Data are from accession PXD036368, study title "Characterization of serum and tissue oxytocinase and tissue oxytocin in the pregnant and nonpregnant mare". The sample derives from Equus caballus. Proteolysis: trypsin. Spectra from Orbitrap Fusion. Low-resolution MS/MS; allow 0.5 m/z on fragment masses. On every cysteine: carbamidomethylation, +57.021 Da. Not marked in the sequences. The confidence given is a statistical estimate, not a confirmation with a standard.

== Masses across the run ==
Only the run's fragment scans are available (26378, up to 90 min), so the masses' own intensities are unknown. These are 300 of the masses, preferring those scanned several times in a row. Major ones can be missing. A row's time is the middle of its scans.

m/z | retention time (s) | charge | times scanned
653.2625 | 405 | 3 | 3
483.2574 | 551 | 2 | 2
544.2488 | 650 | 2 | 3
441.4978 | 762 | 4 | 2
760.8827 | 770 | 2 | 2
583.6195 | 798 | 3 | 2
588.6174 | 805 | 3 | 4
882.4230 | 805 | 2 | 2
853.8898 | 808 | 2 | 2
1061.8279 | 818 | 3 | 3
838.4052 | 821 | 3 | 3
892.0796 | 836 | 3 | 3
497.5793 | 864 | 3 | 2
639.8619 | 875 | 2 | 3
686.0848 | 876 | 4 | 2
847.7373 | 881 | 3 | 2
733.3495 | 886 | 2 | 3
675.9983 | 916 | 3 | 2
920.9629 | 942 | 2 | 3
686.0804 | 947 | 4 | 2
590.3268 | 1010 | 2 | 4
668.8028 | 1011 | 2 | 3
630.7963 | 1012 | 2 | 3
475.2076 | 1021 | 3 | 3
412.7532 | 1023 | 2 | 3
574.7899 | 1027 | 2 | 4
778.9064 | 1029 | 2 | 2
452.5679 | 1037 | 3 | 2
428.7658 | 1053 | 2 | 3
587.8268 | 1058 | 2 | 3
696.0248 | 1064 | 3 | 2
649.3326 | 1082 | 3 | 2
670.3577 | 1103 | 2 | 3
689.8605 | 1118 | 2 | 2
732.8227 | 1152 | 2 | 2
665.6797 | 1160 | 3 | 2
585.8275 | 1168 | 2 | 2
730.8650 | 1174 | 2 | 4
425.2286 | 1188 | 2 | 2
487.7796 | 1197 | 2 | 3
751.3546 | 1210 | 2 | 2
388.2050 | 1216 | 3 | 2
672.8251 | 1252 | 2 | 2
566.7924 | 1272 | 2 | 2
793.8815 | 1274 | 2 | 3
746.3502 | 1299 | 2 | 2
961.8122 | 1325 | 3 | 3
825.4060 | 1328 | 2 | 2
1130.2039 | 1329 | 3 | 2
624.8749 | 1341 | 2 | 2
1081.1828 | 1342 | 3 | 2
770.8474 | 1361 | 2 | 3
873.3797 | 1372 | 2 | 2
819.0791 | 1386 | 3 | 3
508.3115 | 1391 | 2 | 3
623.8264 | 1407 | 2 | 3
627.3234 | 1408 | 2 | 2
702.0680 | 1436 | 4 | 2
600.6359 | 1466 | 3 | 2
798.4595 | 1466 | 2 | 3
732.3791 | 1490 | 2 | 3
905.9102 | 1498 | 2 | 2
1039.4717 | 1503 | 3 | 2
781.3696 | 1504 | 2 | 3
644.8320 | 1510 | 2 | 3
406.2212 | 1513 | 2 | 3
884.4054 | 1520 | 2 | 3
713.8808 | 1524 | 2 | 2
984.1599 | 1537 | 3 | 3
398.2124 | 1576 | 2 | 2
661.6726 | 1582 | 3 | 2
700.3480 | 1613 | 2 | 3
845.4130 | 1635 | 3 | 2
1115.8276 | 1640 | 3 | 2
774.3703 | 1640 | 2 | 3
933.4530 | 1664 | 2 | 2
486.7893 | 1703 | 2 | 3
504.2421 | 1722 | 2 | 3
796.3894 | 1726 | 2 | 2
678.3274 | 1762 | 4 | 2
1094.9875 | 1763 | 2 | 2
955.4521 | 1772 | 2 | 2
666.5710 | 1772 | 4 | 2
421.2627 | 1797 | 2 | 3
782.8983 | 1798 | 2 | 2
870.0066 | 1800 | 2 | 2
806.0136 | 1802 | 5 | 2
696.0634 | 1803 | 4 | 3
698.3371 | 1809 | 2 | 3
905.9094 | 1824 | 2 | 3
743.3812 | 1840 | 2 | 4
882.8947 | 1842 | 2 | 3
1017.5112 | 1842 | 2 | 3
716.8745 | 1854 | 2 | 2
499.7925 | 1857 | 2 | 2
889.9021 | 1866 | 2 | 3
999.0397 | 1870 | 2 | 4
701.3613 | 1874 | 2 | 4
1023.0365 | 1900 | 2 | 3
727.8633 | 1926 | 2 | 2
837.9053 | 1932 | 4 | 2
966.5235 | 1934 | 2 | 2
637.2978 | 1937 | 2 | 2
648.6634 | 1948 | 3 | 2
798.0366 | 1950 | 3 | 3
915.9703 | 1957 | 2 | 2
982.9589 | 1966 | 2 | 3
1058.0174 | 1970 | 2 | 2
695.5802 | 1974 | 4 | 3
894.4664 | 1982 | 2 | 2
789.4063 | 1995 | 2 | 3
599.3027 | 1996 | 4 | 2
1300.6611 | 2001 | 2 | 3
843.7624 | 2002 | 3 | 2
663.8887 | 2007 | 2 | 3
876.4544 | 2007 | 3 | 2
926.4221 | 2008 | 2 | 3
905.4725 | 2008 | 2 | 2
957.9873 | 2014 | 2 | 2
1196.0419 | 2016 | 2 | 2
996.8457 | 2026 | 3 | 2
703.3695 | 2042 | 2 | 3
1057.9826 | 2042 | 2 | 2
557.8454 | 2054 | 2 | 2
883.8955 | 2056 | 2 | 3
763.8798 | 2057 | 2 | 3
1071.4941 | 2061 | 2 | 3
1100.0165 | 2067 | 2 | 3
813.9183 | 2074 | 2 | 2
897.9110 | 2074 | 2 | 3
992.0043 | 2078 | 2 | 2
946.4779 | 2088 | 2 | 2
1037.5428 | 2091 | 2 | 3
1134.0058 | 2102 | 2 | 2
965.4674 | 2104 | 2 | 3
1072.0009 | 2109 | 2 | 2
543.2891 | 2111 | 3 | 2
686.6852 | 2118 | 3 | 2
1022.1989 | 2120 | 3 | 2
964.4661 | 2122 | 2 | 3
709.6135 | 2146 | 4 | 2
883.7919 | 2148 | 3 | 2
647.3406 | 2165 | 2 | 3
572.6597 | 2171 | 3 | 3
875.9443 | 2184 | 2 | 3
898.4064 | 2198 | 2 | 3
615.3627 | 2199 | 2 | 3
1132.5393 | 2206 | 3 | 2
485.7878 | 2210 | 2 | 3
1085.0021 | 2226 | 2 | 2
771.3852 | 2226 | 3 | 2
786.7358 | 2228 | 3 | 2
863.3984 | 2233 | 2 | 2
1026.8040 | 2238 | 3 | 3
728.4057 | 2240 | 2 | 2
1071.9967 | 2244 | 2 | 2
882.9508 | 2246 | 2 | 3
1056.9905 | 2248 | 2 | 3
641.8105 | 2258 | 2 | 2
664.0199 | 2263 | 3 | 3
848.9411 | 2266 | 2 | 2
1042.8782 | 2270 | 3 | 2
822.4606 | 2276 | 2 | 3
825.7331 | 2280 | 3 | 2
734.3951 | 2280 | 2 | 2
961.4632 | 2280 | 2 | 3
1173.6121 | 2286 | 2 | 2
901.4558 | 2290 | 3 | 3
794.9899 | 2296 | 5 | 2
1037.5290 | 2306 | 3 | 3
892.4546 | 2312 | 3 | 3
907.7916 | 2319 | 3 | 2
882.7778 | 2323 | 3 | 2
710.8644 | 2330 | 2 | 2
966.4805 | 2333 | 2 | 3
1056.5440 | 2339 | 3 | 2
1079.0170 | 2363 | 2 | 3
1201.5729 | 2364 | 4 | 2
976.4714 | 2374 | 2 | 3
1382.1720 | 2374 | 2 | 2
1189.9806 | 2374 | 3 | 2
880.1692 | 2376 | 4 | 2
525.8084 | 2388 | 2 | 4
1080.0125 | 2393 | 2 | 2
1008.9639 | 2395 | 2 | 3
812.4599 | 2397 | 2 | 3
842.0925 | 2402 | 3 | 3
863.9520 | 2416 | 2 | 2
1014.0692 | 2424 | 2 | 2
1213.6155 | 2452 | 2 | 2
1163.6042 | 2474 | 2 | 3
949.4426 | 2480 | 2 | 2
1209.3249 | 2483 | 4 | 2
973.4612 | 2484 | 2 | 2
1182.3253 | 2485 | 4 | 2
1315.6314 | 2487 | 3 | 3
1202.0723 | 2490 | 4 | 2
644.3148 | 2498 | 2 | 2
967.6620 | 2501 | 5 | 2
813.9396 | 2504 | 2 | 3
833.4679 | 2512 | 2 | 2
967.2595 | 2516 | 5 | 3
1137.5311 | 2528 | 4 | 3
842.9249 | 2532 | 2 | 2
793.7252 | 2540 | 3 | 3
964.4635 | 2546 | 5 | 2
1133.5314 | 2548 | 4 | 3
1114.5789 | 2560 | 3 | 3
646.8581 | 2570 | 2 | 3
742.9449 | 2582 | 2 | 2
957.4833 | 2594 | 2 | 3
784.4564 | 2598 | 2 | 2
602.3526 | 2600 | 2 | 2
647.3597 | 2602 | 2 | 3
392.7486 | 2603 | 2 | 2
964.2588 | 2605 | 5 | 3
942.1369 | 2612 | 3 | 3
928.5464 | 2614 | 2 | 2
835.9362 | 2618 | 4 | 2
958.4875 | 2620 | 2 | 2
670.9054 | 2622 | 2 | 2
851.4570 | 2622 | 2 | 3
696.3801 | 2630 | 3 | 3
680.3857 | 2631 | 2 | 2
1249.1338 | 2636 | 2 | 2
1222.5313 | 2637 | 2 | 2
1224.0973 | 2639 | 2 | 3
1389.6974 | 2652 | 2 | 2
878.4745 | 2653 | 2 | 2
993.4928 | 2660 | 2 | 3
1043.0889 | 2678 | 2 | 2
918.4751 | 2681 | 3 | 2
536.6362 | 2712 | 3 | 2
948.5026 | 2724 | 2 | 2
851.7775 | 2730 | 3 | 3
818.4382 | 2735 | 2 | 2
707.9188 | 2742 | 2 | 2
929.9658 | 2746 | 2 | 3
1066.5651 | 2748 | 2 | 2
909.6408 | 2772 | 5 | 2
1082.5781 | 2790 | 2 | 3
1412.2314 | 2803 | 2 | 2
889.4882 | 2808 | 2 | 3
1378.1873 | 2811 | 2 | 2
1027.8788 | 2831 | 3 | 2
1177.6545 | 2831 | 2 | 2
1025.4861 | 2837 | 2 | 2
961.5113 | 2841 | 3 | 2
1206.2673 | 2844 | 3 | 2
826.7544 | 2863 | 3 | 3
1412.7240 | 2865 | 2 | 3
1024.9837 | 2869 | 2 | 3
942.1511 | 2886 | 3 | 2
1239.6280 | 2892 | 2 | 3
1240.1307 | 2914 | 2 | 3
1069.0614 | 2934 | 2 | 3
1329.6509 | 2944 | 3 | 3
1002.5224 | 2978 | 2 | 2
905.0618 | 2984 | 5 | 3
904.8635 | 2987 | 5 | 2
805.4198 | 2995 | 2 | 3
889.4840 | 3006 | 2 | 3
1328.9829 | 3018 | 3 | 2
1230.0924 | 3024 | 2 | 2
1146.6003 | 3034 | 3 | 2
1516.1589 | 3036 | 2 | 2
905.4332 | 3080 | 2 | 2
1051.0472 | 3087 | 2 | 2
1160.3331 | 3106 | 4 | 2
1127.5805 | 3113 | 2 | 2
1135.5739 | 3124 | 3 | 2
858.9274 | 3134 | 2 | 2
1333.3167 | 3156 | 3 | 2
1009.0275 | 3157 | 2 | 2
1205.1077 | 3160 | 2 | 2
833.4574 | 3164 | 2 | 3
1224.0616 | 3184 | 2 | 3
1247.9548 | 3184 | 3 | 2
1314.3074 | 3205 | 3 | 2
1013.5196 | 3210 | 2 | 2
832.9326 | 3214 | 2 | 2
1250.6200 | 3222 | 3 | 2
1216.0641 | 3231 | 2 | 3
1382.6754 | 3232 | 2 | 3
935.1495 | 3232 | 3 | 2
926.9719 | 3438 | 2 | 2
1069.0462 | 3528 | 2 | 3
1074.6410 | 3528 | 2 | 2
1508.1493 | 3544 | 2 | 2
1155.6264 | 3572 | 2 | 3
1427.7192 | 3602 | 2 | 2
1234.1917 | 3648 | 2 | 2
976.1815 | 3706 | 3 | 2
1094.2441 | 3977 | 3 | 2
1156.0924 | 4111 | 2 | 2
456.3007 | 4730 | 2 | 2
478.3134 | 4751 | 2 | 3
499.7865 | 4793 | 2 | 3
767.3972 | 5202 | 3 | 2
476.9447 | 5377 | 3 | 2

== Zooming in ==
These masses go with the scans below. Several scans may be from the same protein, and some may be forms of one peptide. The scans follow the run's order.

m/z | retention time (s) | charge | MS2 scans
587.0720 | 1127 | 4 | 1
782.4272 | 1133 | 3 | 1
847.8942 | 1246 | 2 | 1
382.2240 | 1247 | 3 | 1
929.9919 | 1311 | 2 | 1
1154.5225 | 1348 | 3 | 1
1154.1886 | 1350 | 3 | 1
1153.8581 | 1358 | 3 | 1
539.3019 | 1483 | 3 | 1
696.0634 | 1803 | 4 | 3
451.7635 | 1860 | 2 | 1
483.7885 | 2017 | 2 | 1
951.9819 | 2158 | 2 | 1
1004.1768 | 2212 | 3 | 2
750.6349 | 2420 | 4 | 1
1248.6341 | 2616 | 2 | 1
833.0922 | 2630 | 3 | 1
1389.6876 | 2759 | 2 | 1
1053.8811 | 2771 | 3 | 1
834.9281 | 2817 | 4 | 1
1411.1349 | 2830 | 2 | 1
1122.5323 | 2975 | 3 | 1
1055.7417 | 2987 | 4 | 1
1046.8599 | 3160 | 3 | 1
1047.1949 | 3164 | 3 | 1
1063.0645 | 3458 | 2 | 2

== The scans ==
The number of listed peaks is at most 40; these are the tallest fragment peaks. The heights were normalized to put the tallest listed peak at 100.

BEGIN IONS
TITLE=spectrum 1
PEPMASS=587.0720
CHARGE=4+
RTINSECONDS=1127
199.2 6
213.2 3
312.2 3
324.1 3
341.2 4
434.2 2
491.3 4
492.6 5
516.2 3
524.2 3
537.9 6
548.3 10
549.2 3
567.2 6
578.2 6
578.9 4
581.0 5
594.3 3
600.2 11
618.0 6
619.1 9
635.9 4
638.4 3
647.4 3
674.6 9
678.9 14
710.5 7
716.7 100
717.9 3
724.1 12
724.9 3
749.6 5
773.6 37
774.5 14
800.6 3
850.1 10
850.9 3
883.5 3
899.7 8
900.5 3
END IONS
Leading candidate: VVIESVQDTKKQETIVGGGTTR - 0.90
Source protein: Collagen alpha-1(XIV) chain (COL14A1, A0A9L0RD15)
Ions assigned:
mz,ion
434.2,y4
491.3,y5
548.3,y6
647.4,y7
716.7,y20^3
199.2,b2
312.2,b3
850.1,b15^2
899.7,b16^2
600.2,b16^3
619.1,b17^3
549.2,y6 iso1

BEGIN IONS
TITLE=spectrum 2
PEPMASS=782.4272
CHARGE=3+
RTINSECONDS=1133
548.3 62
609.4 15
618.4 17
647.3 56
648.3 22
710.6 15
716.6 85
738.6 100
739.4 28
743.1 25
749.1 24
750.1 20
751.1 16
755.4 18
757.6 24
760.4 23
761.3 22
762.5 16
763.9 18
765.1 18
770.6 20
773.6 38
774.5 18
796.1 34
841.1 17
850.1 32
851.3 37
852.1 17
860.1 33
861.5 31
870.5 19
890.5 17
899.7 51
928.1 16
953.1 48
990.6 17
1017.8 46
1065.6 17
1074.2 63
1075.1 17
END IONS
The same neutral mass as scan 1, in a different charge state and at about the same time. Shared peaks include that scan's b15^2, b16^2, y6, y7 and y20^3.
Leading candidate: VVIESVQDTKKQETIVGGGTTR - 0.99
Source protein: Collagen alpha-1(XIV) chain (COL14A1, A0A9L0RD15)
Ions assigned:
mz,ion
548.3,y6
647.3,y7
760.4,y8
861.5,y9
990.6,y10
738.6,y14^2
796.1,y15^2
860.1,y16^2
953.1,y18^2
1017.8,y19^2
1074.2,y20^2
716.6,y20^3
755.4,b7
870.5,b8
743.1,b13^2
850.1,b15^2
899.7,b16^2
928.1,b17^2
609.4,b6-H2O
841.1,b15-H2O^2
890.5,b16-H2O^2
648.3,y7 iso1

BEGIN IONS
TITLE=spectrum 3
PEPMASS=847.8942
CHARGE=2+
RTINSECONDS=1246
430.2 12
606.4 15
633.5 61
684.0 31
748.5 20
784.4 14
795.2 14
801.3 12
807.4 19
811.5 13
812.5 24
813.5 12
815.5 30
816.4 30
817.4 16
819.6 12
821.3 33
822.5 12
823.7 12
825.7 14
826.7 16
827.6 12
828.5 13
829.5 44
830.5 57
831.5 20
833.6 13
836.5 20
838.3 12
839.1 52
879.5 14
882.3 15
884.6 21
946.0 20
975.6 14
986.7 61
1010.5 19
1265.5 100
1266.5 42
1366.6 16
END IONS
Leading candidate: AQETPSAQM(+15.99)EGFLNR - 0.99
Source protein: Spectrin beta chain (SPTBN1, F6UM00)
Ions assigned:
mz,ion
606.4,y5
882.3,y7
1010.5,y8
1265.5,y11
633.5,y11^2
1366.6,y12
684.0,y12^2
748.5,y13^2
812.5,y14^2
430.2,b4
839.1,prec-H2O^2
1266.5,y11 iso1

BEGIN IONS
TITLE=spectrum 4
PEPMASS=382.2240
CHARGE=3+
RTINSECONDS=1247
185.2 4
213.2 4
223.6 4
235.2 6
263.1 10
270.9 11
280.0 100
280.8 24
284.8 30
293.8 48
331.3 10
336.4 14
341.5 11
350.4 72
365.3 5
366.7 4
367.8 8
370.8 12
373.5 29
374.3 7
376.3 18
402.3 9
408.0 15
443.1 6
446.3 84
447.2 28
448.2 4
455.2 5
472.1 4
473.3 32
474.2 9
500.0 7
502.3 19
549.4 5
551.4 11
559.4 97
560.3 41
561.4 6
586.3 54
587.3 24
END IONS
Leading candidate: NKETLLDAIK - 0.99
Source protein: Collagen alpha-1(XIV) chain (COL14A1, A0A9L0RD15)
Ions assigned:
mz,ion
331.3,y3
446.3,y4
559.4,y5
280.0,y5^2
473.3,b4
586.3,b5
293.8,b5^2
350.4,b6^2
408.0,b7^2
500.0,b9^2
455.2,b4-H2O
284.8,b5-H2O^2
376.3,prec-H2O^3
447.2,y4 iso1
474.2,b4 iso1
560.3,y5 iso1
587.3,b5 iso1

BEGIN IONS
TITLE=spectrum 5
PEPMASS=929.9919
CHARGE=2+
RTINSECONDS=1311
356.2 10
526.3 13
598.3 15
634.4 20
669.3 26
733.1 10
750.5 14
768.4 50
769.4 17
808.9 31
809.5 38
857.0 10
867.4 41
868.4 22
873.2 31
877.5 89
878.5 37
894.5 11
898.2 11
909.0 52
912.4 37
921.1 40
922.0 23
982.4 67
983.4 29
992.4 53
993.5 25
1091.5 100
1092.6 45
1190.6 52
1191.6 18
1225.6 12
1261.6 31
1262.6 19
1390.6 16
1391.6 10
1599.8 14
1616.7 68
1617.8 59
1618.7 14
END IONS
Leading candidate: GGKPEEAVVDGSVSSTVLK - 0.99
Source protein: Collagen alpha-1(XIV) chain (COL14A1, A0A9L0RD15)
Ions assigned:
mz,ion
634.4,y6
877.5,y9
992.4,y10
1091.5,y11
1190.6,y12
1261.6,y13
1390.6,y14
1616.7,y16
808.9,y16^2
873.2,y17^2
598.3,b6
669.3,b7
768.4,b8
867.4,b9
982.4,b10
1225.6,b13
1599.8,b17
857.0,b18^2
921.1,prec-H2O^2
769.4,b8 iso1
868.4,b9 iso1
878.5,y9 iso1
983.4,b10 iso1
993.5,y10 iso1
1092.6,y11 iso1
1191.6,y12 iso1
1262.6,y13 iso1
1391.6,y14 iso1
1617.8,y16 iso1

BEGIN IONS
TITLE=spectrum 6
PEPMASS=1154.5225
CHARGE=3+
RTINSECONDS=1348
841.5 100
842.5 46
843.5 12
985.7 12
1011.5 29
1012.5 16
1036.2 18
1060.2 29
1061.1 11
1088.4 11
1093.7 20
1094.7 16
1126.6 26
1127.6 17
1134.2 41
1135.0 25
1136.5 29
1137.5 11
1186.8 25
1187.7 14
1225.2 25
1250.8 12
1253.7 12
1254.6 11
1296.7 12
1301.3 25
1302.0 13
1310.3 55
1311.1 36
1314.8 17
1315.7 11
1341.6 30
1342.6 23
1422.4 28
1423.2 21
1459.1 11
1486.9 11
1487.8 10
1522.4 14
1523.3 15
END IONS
Leading candidate: ASEEAESQQQWDTSKGEQVSQN(+0.98)GLPAEQGSPR picked at isotope +2 - 0.55
Source protein: Spectrin beta chain (SPTBN1, F6UM00), if the peptide is right
Ions assigned:
mz,ion
841.5,y8
1011.5,y10
1126.6,y11
1341.6,y13
985.7,y19^2
1036.2,y20^2
1093.7,y21^2
1186.8,y22^2
1250.8,y23^2
1314.8,y24^2
1422.4,y26^2
1486.9,y27^2
1522.4,y28^2
1088.4,b10
1060.2,b19^2
1225.2,b22^2
1253.7,b23^2
1310.3,b24^2
1459.1,b27^2
1301.3,b24-H2O^2
842.5,y8 iso1
1012.5,y10 iso1
1127.6,y11 iso1
1342.6,y13 iso1

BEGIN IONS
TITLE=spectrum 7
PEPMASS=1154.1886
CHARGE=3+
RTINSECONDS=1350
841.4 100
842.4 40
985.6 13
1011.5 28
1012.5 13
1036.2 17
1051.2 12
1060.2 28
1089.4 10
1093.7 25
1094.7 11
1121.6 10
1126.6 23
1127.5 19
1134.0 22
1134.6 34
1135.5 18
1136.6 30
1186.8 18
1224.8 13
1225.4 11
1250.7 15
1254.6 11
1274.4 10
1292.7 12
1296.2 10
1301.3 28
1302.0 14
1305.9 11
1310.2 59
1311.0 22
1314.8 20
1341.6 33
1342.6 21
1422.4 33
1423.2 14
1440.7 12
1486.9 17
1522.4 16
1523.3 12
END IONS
Leading candidate: ASEEAESQQQWDTSKGEQVSQN(+0.98)GLPAEQGSPR picked at isotope +1 - 0.35
Source protein: Spectrin beta chain (SPTBN1, F6UM00), if the peptide is right
Ions assigned:
mz,ion
841.4,y8
1011.5,y10
1126.6,y11
1254.6,y12
1341.6,y13
1440.7,y14
985.6,y19^2
1036.2,y20^2
1093.7,y21^2
1186.8,y22^2
1250.7,y23^2
1314.8,y24^2
1422.4,y26^2
1486.9,y27^2
1522.4,y28^2
1274.4,b11
1060.2,b19^2
1225.4,b22^2
1310.2,b24^2
1051.2,b19-H2O^2
1301.3,b24-H2O^2
842.4,y8 iso1
1012.5,y10 iso1
1127.5,y11 iso1
1342.6,y13 iso1

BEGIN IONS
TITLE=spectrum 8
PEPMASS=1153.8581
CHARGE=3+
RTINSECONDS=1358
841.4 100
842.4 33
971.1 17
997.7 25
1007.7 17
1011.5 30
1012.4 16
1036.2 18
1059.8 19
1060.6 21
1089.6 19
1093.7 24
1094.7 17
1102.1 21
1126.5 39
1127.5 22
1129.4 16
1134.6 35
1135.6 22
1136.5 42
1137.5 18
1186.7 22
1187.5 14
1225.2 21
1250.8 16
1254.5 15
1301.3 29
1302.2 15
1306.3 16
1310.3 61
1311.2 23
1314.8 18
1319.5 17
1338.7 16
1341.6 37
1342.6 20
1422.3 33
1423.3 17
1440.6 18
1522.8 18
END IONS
Leading candidate: ASEEAESQQQWDTSKGEQVSQN(+0.98)GLPAEQGSPR - 0.85
Source protein: Spectrin beta chain (SPTBN1, F6UM00)
Ions assigned:
mz,ion
841.4,y8
1011.5,y10
1126.5,y11
1254.5,y12
1341.6,y13
1440.6,y14
1036.2,y20^2
1093.7,y21^2
1186.7,y22^2
1250.8,y23^2
1314.8,y24^2
1422.3,y26^2
1059.8,b19^2
1225.2,b22^2
1310.3,b24^2
1301.3,b24-H2O^2
842.4,y8 iso1
1012.4,y10 iso1
1127.5,y11 iso1
1342.6,y13 iso1

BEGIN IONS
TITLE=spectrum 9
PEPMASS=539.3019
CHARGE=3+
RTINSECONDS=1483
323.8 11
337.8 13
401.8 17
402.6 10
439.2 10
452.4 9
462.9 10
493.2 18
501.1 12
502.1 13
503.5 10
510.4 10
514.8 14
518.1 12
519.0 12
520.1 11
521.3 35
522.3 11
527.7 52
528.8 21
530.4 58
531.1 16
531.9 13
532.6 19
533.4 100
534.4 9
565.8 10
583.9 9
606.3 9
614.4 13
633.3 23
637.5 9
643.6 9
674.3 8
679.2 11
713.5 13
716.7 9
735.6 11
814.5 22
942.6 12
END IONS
Leading candidate: DHGHNLQTVQLLIK - 0.99
Source protein: Spectrin beta chain (SPTBN1, F6UM00)
Ions assigned:
mz,ion
614.4,y5
713.5,y6
814.5,y7
942.6,y8
674.3,b6
337.8,b6^2
401.8,b7^2
452.4,b8^2
502.1,b9^2
565.8,b10^2
679.2,b12^2
735.6,b13^2
533.4,prec-H2O^3

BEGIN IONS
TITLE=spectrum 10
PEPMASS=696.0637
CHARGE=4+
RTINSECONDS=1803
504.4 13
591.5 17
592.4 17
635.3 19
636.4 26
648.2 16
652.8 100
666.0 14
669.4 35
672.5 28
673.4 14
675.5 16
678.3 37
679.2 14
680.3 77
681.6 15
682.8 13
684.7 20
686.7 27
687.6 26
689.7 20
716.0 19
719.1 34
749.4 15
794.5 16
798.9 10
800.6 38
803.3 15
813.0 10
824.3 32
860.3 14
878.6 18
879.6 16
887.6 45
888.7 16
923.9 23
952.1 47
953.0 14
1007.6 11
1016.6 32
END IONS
Leading candidate: SSHFEQAIKEGEDM(+15.99)ITEEHFGSEK - 0.90
Source protein: Spectrin beta chain (SPTBN1, F6UM00)
Ions assigned:
mz,ion
813.0,y14^2
824.3,y21^3
672.5,b12^2
803.3,b14^2
794.5,b14-H2O^2

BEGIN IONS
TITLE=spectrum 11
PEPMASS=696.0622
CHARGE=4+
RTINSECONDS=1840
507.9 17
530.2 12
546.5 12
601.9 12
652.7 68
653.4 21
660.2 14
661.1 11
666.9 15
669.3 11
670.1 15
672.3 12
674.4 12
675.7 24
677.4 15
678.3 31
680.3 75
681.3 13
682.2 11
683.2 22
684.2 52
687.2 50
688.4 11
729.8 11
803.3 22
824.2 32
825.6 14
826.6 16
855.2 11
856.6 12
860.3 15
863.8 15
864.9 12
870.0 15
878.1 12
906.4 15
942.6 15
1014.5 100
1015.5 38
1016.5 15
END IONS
Same precursor as scan 10. Shared peaks include scan 10's b12^2, b14^2 and y21^3.
Leading candidate: SSHFEQAIKEGEDM(+15.99)ITEEHFGSEK - 0.90
Source protein: Spectrin beta chain (SPTBN1, F6UM00)
Ions assigned:
mz,ion
824.2,y21^3
870.0,y22^3
672.3,b12^2
729.8,b13^2
803.3,b14^2
860.3,b15^2

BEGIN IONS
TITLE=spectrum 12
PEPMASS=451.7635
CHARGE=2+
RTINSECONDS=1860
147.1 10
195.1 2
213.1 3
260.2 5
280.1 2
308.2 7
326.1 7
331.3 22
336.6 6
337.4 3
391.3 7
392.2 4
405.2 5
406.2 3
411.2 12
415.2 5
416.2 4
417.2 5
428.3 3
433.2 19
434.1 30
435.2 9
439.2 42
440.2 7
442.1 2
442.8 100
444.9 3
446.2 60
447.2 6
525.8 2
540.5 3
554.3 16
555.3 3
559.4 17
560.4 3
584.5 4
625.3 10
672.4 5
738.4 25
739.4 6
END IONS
Against scan 4, this peptide measures about 242.14 Da lighter. Shared peaks include scan 4's y3, y4 and y5.
Leading candidate: ETLLDAIK - 0.98
Source protein: Collagen alpha-1(XIV) chain (COL14A1, A0A9L0RD15)
Ions assigned:
mz,ion
147.1,y1
260.2,y2
331.3,y3
446.2,y4
559.4,y5
672.4,y6
428.3,y4-H2O
213.1,b2-H2O
326.1,b3-H2O
439.2,b4-H2O
554.3,b5-H2O
625.3,b6-H2O
738.4,b7-H2O
442.8,prec-H2O^2
440.2,b4-H2O iso1
447.2,y4 iso1
555.3,b5-H2O iso1
560.4,y5 iso1
739.4,b7-H2O iso1

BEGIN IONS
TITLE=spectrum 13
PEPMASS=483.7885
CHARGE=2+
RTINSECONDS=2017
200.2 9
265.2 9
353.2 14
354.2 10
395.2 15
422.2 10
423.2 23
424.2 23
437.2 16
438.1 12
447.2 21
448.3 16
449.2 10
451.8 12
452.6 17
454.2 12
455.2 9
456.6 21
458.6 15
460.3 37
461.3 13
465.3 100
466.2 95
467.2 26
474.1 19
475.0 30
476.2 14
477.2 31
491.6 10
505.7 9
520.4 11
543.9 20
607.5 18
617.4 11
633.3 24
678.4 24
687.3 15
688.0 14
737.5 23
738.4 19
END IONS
Leading candidate: YGLLLLM(+15.99)K - 0.90
Source protein: Cytochrome P450 family 2 subfamily C member 107 (CYP2C107, F7DU60)
Ions assigned:
mz,ion
520.4,y4
633.3,y5
447.2,b4
475.0,prec-H2O^2

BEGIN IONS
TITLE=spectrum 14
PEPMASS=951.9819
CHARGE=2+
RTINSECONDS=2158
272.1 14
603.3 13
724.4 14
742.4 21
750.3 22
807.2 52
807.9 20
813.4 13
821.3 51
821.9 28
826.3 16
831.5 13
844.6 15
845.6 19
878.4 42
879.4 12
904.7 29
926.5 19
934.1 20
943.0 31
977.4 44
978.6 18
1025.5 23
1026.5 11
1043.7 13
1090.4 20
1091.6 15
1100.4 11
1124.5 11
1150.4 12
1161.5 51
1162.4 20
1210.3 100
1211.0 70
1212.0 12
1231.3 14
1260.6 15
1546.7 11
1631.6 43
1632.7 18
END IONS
Leading candidate: IGADGTQVAIVQFTDDPR - 0.99
Source protein: Collagen alpha-1(XIV) chain (COL14A1, A0A9L0RD15)
Ions assigned:
mz,ion
272.1,y2
603.3,y5
750.3,y6
878.4,y7
977.4,y8
1090.4,y9
1161.5,y10
1260.6,y11
1546.7,y14
831.5,y15^2
742.4,b8
813.4,b9
926.5,b10
1025.5,b11
1631.6,b16
724.4,b8-H2O
943.0,prec-H2O^2
879.4,y7 iso1
978.6,y8 iso1
1026.5,b11 iso1
1091.6,y9 iso1
1162.4,y10 iso1
1632.7,b16 iso1

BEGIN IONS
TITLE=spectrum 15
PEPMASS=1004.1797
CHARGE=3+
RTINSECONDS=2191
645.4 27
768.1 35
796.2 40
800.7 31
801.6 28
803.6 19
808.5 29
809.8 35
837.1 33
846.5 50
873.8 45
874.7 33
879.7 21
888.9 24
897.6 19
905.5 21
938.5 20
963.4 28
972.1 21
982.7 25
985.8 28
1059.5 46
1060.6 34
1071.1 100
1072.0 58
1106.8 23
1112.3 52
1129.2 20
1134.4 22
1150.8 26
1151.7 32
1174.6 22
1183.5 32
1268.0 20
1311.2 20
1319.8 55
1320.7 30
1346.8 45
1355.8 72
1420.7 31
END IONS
Leading candidate: ALLSNTEYKVTVTPIYDDGEGVSVSAPGK - 0.90
Source protein: Collagen alpha-1(XIV) chain (COL14A1, A0A9L0RD15)
Ions assigned:
mz,ion
645.4,y7
796.2,y16^2
846.5,y17^2
905.5,y26^3
1319.8,b12
1420.7,b13
897.6,b16^2
1134.4,b21^2
1183.5,b22^2
1355.8,b26^2
1174.6,b22-H2O^2
1268.0,b24-H2O^2
1311.2,b25-H2O^2
1320.7,b12 iso1

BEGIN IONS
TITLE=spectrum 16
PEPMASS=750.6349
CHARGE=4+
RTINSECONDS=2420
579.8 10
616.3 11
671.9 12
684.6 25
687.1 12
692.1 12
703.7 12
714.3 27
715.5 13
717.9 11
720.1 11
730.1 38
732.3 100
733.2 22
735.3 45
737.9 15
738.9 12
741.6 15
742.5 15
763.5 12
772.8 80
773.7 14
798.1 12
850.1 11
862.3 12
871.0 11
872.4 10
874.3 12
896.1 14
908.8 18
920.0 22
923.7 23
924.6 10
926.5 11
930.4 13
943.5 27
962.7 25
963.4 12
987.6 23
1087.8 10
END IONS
Leading candidate: IGADGTQVAIVQFTDDPRTEFKLDAYK picked at isotope +1 - 0.90
Source protein: Collagen alpha-1(XIV) chain (COL14A1, A0A9L0RD15)
Ions assigned:
mz,ion
684.6,y11^2
850.1,y14^2
923.7,y15^2
987.6,y16^2
742.5,b8
926.5,b10

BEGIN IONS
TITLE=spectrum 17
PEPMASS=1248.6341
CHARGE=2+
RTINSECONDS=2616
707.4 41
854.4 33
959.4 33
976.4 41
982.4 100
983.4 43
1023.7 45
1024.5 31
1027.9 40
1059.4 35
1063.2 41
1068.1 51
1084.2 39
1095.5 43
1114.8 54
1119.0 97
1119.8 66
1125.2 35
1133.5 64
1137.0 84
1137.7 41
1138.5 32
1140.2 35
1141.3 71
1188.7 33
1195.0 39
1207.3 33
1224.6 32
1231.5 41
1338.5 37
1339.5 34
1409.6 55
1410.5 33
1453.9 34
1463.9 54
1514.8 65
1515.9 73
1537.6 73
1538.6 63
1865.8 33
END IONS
Leading candidate: TLFLGVTNLQADQIQM(+15.99)TSLCAR - 0.99
Source protein: Collagen alpha-1(XIV) chain (COL14A1, A0A9L0RD15)
Ions assigned:
mz,ion
707.4,y6
854.4,y7
982.4,y8
1095.5,y9
1338.5,y11
1409.6,y12
1537.6,y13
1865.8,y16
1068.1,y19^2
959.4,b9
1514.8,b14
983.4,y8 iso1
1339.5,y11 iso1
1410.5,y12 iso1
1515.9,b14 iso1
1538.6,y13 iso1

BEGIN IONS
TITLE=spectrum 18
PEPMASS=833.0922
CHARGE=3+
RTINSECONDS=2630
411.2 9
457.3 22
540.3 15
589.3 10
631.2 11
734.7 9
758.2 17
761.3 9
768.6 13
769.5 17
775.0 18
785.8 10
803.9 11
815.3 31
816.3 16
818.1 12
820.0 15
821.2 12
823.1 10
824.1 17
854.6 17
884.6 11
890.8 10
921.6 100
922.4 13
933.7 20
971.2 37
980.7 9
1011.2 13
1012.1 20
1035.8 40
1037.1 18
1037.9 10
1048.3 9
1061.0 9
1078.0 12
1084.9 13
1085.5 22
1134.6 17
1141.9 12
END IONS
Leading candidate: TLFLGVTNLQADQIQM(+15.99)TSLCAR picked at isotope +1 - 0.35
Source protein: Collagen alpha-1(XIV) chain (COL14A1, A0A9L0RD15), if the peptide is right
Ions assigned:
mz,ion
854.6,y7
769.5,y13^2
933.7,y16^2
1141.9,y20^2
631.2,b6
758.2,b14^2
589.3,y5-NH3
457.3,b4-H2O
980.7,b18-H2O^2
1037.1,b19-H2O^2

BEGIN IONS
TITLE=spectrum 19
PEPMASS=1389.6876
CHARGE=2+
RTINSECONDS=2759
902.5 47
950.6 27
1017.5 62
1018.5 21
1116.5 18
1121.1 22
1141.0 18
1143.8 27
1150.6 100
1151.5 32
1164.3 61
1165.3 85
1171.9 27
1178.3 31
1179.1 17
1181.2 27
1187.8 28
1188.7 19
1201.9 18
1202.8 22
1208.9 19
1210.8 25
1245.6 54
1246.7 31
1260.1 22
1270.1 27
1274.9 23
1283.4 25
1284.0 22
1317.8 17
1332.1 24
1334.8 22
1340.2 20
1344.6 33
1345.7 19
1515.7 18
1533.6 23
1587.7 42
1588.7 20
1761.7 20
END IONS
Leading candidate: IVYNN(+0.98)ADGTEINEVEVDPVTTFPLK - 0.35; or IVYN(+0.98)NADGTEINEVEVDPVTTFPLK - 0.30; or IVYNNADGTEIN(+0.98)EVEVDPVTTFPLK - 0.15
Source protein: Collagen alpha-1(XIV) chain (COL14A1, A0A9L0RD15)
Ions assigned, assuming the first:
mz,ion
902.5,y8
1017.5,y9
1116.5,y10
1245.6,y11
1344.6,y12
1587.7,y14
1284.0,y23^2
1533.6,b14
1761.7,b16
1515.7,b14-H2O
1018.5,y9 iso1
1246.7,y11 iso1
1345.7,y12 iso1
1588.7,y14 iso1

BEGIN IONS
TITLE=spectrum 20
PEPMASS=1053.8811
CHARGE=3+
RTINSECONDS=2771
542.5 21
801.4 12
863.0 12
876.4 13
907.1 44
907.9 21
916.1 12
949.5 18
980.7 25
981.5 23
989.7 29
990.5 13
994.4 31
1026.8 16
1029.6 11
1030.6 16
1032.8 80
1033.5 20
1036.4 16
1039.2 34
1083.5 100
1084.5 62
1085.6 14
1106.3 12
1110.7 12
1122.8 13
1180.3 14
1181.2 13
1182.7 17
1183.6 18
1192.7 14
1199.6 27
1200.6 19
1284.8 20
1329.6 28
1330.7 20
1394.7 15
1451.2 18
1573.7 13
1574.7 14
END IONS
Leading candidate: VTYLTAQGDPAEEVVGTVM(+15.99)VPGSQNNLLLK - 0.60
Source protein: Collagen alpha-1(XIV) chain (COL14A1, A0A9L0RD15), if the peptide is right
Ions assigned:
mz,ion
1083.5,y10
542.5,y10^2
1182.7,y11
1329.6,y12
1106.3,y21^2
949.5,b9
1573.7,b15
916.1,b18^2
989.7,b19^2
1039.2,b20^2
1394.7,b27^2
907.1,b18-H2O^2
980.7,b19-H2O^2
1084.5,y10 iso1
1330.7,y12 iso1
1574.7,b15 iso1

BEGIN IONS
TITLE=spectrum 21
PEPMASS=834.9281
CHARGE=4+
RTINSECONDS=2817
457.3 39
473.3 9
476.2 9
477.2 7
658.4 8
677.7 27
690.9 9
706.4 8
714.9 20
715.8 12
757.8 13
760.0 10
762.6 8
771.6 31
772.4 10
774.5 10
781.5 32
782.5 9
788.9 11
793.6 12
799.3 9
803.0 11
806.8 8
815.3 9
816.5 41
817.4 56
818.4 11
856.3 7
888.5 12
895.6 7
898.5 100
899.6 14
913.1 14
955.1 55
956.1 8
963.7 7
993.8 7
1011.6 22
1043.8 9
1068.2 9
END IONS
Leading candidate: AKWNPVAGASGYLILYAPLTEGLAGDEKEM(+15.99)R - 0.90
Source protein: Collagen alpha-1(XIV) chain (COL14A1, A0A9L0RD15)
Ions assigned:
mz,ion
476.2,y8^2
781.5,y14^2
817.4,y15^2
898.5,y16^2
955.1,y17^2
1068.2,y19^2
895.6,b9
658.4,b13^2
714.9,b14^2
771.6,b15^2
888.5,b17^2
993.8,b19^2
762.6,b15-H2O^2
1011.6,y18^2 or a11

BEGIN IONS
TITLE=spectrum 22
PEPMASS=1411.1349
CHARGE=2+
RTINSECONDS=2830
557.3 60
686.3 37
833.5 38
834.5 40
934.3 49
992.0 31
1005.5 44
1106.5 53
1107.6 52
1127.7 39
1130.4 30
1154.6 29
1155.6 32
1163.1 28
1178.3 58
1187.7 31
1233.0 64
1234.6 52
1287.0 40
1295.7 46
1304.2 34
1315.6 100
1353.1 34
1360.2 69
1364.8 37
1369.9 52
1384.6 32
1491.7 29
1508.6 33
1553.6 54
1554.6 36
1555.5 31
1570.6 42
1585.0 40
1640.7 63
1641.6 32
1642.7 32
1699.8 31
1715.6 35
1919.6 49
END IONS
Leading candidate: TLTYFNYDYSGDFQTATFEGPEVR - 0.90
Source protein: Collagen alpha-1(XIV) chain (COL14A1, A0A9L0RD15)
Ions assigned:
mz,ion
557.3,y5
686.3,y6
833.5,y7
934.3,y8
1005.5,y9
1106.5,y10
1234.6,y11
1553.6,y14
1640.7,y15
1304.2,y22^2
1715.6,b14
1163.1,y20-H2O^2
1570.6,b13-NH3
1554.6,y14 iso1
1641.6,y15 iso1

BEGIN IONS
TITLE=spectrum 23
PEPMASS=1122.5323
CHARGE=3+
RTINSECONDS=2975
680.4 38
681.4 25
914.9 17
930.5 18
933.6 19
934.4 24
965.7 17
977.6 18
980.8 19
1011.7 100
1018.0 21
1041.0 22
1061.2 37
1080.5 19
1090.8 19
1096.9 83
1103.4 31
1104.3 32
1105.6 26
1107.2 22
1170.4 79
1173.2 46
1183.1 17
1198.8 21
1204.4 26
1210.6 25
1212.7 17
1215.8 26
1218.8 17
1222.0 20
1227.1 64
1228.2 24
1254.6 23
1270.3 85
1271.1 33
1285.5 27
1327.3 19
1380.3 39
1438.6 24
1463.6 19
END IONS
Leading candidate: EM(+15.99)QSDGYSIFAVGVADADYSELVSIGSKPSAR - 0.90
Source protein: Collagen alpha-1(XIV) chain (COL14A1, A0A9L0RD15)
Ions assigned:
mz,ion
933.6,y18^2
1011.7,y20^2
1061.2,y21^2
1096.9,y22^2
1170.4,y23^2
1227.1,y24^2
1270.3,y25^2
1380.3,y27^2
1183.1,b22^2

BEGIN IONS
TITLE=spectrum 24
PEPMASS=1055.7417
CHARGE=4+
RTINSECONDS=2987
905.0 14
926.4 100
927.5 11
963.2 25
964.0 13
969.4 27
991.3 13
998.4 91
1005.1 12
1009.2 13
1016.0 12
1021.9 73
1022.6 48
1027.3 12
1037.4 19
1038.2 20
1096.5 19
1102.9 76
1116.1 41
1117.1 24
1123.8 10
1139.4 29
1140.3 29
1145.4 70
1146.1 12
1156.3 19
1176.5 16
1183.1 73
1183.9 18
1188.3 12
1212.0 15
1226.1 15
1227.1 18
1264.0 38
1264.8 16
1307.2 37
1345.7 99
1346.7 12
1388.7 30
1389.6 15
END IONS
Leading candidate: NADENELQEIASEPDSTHVYNVAEFDLM(+15.99)HTVVESLTR picked at isotope +1 - 0.85
Source protein: Collagen alpha-1(XIV) chain (COL14A1, A0A9L0RD15)
Ions assigned:
mz,ion
1388.7,y24^2
926.4,y24^3
969.4,y25^3
998.4,y26^3
1021.9,y27^3
1102.9,y29^3
1145.4,y30^3
1183.1,y31^3
1307.2,y34^3
1345.7,y35^3
1156.3,b10
991.3,b18^2
1264.0,b23^2 or y33^3

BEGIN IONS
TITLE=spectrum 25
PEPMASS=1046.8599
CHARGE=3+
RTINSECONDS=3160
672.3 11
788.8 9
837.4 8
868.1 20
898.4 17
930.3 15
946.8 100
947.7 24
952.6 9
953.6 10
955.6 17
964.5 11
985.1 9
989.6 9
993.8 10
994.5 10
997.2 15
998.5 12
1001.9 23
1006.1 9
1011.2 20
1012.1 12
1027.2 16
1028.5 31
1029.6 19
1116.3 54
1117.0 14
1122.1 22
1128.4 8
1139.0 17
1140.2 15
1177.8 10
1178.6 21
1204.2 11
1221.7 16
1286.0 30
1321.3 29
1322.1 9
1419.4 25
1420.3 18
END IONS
Leading candidate: WNPVAGASGYLILYAPLTEGLAGDEKEM(+15.99)R picked at isotope +1 - 0.80; or WNPVAGASGYLILYAP(+15.99)LTEGLAGDEKEMR picked at isotope +1 - 0.10
Source protein: Collagen alpha-1(XIV) chain (COL14A1, A0A9L0RD15)
Ions assigned, assuming the first:
mz,ion
898.4,y16^2
1221.7,y22^2
1286.0,y24^2
1321.3,y25^2
1419.4,y27^2
946.8,y27^3
1116.3,b11
788.8,b15^2
837.4,b16^2
1028.5,b20-H2O^2

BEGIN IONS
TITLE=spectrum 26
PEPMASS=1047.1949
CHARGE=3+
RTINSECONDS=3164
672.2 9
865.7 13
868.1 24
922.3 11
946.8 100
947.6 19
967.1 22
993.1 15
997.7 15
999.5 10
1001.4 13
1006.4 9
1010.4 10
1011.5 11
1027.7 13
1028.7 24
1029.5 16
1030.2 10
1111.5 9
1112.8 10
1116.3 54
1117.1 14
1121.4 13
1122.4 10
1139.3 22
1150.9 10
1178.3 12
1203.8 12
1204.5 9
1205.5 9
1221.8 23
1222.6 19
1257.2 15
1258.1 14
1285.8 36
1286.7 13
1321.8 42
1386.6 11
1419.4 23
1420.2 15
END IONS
Leading candidate: WNPVAGASGYLILYAPLTEGLAGDEKEM(+15.99)R picked at isotope +2 - 0.85
Source protein: Collagen alpha-1(XIV) chain (COL14A1, A0A9L0RD15)
Ions assigned:
mz,ion
1121.4,y10
1011.5,y18^2
1178.3,y21^2
1221.8,y22^2
1257.2,y23^2
1285.8,y24^2
1419.4,y27^2
946.8,y27^3
1116.3,b11
1028.7,b20-H2O^2
1122.4,y10 iso1

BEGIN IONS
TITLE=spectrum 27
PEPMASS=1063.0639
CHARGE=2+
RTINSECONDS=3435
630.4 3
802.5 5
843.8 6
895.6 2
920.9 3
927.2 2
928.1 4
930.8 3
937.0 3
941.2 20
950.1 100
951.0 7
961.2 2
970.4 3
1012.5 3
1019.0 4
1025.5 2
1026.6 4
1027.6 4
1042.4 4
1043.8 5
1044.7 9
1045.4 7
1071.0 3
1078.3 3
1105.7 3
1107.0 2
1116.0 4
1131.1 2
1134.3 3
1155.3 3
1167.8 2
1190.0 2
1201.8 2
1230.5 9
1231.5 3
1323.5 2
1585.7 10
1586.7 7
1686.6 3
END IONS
Leading candidate: ILPDTPEEPFAIWEILNK - 0.90
Source protein: Collagen alpha-1(XIV) chain (COL14A1, A0A9L0RD15)
Ions assigned:
mz,ion
802.5,y6
1230.5,y10
1585.7,y13
1686.6,y14
843.8,y14^2
950.1,y16^2
1323.5,b12
941.2,y16-H2O^2
1231.5,y10 iso1
1586.7,y13 iso1

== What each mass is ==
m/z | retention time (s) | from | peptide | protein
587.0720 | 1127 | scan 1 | VVIESVQDTKKQETIVGGGTTR | COL14A1
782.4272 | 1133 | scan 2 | VVIESVQDTKKQETIVGGGTTR | COL14A1
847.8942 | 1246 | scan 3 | AQETPSAQM(+15.99)EGFLNR | SPTBN1
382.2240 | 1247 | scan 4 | NKETLLDAIK | COL14A1
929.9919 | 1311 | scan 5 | GGKPEEAVVDGSVSSTVLK | COL14A1
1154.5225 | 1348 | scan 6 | ASEEAESQQQWDTSKGEQVSQN(+0.98)GLPAEQGSPR picked at isotope +2 (uncertain) | SPTBN1, if the peptide is right
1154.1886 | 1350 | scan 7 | ASEEAESQQQWDTSKGEQVSQN(+0.98)GLPAEQGSPR picked at isotope +1 (only a guess) | SPTBN1, if the peptide is right
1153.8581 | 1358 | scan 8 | ASEEAESQQQWDTSKGEQVSQN(+0.98)GLPAEQGSPR | SPTBN1
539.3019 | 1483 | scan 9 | DHGHNLQTVQLLIK | SPTBN1
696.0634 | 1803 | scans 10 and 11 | SSHFEQAIKEGEDM(+15.99)ITEEHFGSEK | SPTBN1
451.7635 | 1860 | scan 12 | ETLLDAIK | COL14A1
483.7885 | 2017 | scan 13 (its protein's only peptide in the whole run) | YGLLLLM(+15.99)K | CYP2C107 (rests on one peptide)
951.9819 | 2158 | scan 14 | IGADGTQVAIVQFTDDPR | COL14A1
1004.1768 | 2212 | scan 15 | ALLSNTEYKVTVTPIYDDGEGVSVSAPGK | COL14A1
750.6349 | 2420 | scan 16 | IGADGTQVAIVQFTDDPRTEFKLDAYK picked at isotope +1 | COL14A1
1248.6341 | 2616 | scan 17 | TLFLGVTNLQADQIQM(+15.99)TSLCAR | COL14A1
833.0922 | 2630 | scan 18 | TLFLGVTNLQADQIQM(+15.99)TSLCAR picked at isotope +1 (only a guess) | COL14A1, if the peptide is right
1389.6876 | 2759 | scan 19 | IVYNN(+0.98)ADGTEINEVEVDPVTTFPLK (site uncertain) | COL14A1
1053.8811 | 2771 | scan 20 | VTYLTAQGDPAEEVVGTVM(+15.99)VPGSQNNLLLK (uncertain) | COL14A1, if the peptide is right
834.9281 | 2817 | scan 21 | AKWNPVAGASGYLILYAPLTEGLAGDEKEM(+15.99)R | COL14A1
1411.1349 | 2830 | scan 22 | TLTYFNYDYSGDFQTATFEGPEVR | COL14A1
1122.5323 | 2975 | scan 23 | EM(+15.99)QSDGYSIFAVGVADADYSELVSIGSKPSAR | COL14A1
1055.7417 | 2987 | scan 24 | NADENELQEIASEPDSTHVYNVAEFDLM(+15.99)HTVVESLTR picked at isotope +1 | COL14A1
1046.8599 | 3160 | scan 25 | WNPVAGASGYLILYAPLTEGLAGDEKEM(+15.99)R picked at isotope +1 (site uncertain) | COL14A1
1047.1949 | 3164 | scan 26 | WNPVAGASGYLILYAPLTEGLAGDEKEM(+15.99)R picked at isotope +2 | COL14A1
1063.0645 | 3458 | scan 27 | ILPDTPEEPFAIWEILNK | COL14A1

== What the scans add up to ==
- Scans 1, 2, 4, 5, 12, 14, 15, 16, 17, 19, 21, 22, 23, 24, 25, 26 and 27: 15 peptides of Collagen alpha-1(XIV) chain (COL14A1, A0A9L0RD15). These scans cover residues 296-332, 392-410, 461-491, 567-591, 797-825, 917-938, 950-971, 1065-1101, 1156-1187, 1294-1311 and 1327-1350 of its 1796 residues. Scans 18 and 20 may belong here too.
- Scans 3, 8, 9, 10 and 11: 4 peptides of Spectrin beta chain (SPTBN1, F6UM00). These scans cover residues 678-701, 1499-1512, 2096-2127 and 2179-2193 of its 2351 residues. Scans 6 and 7 may belong here too.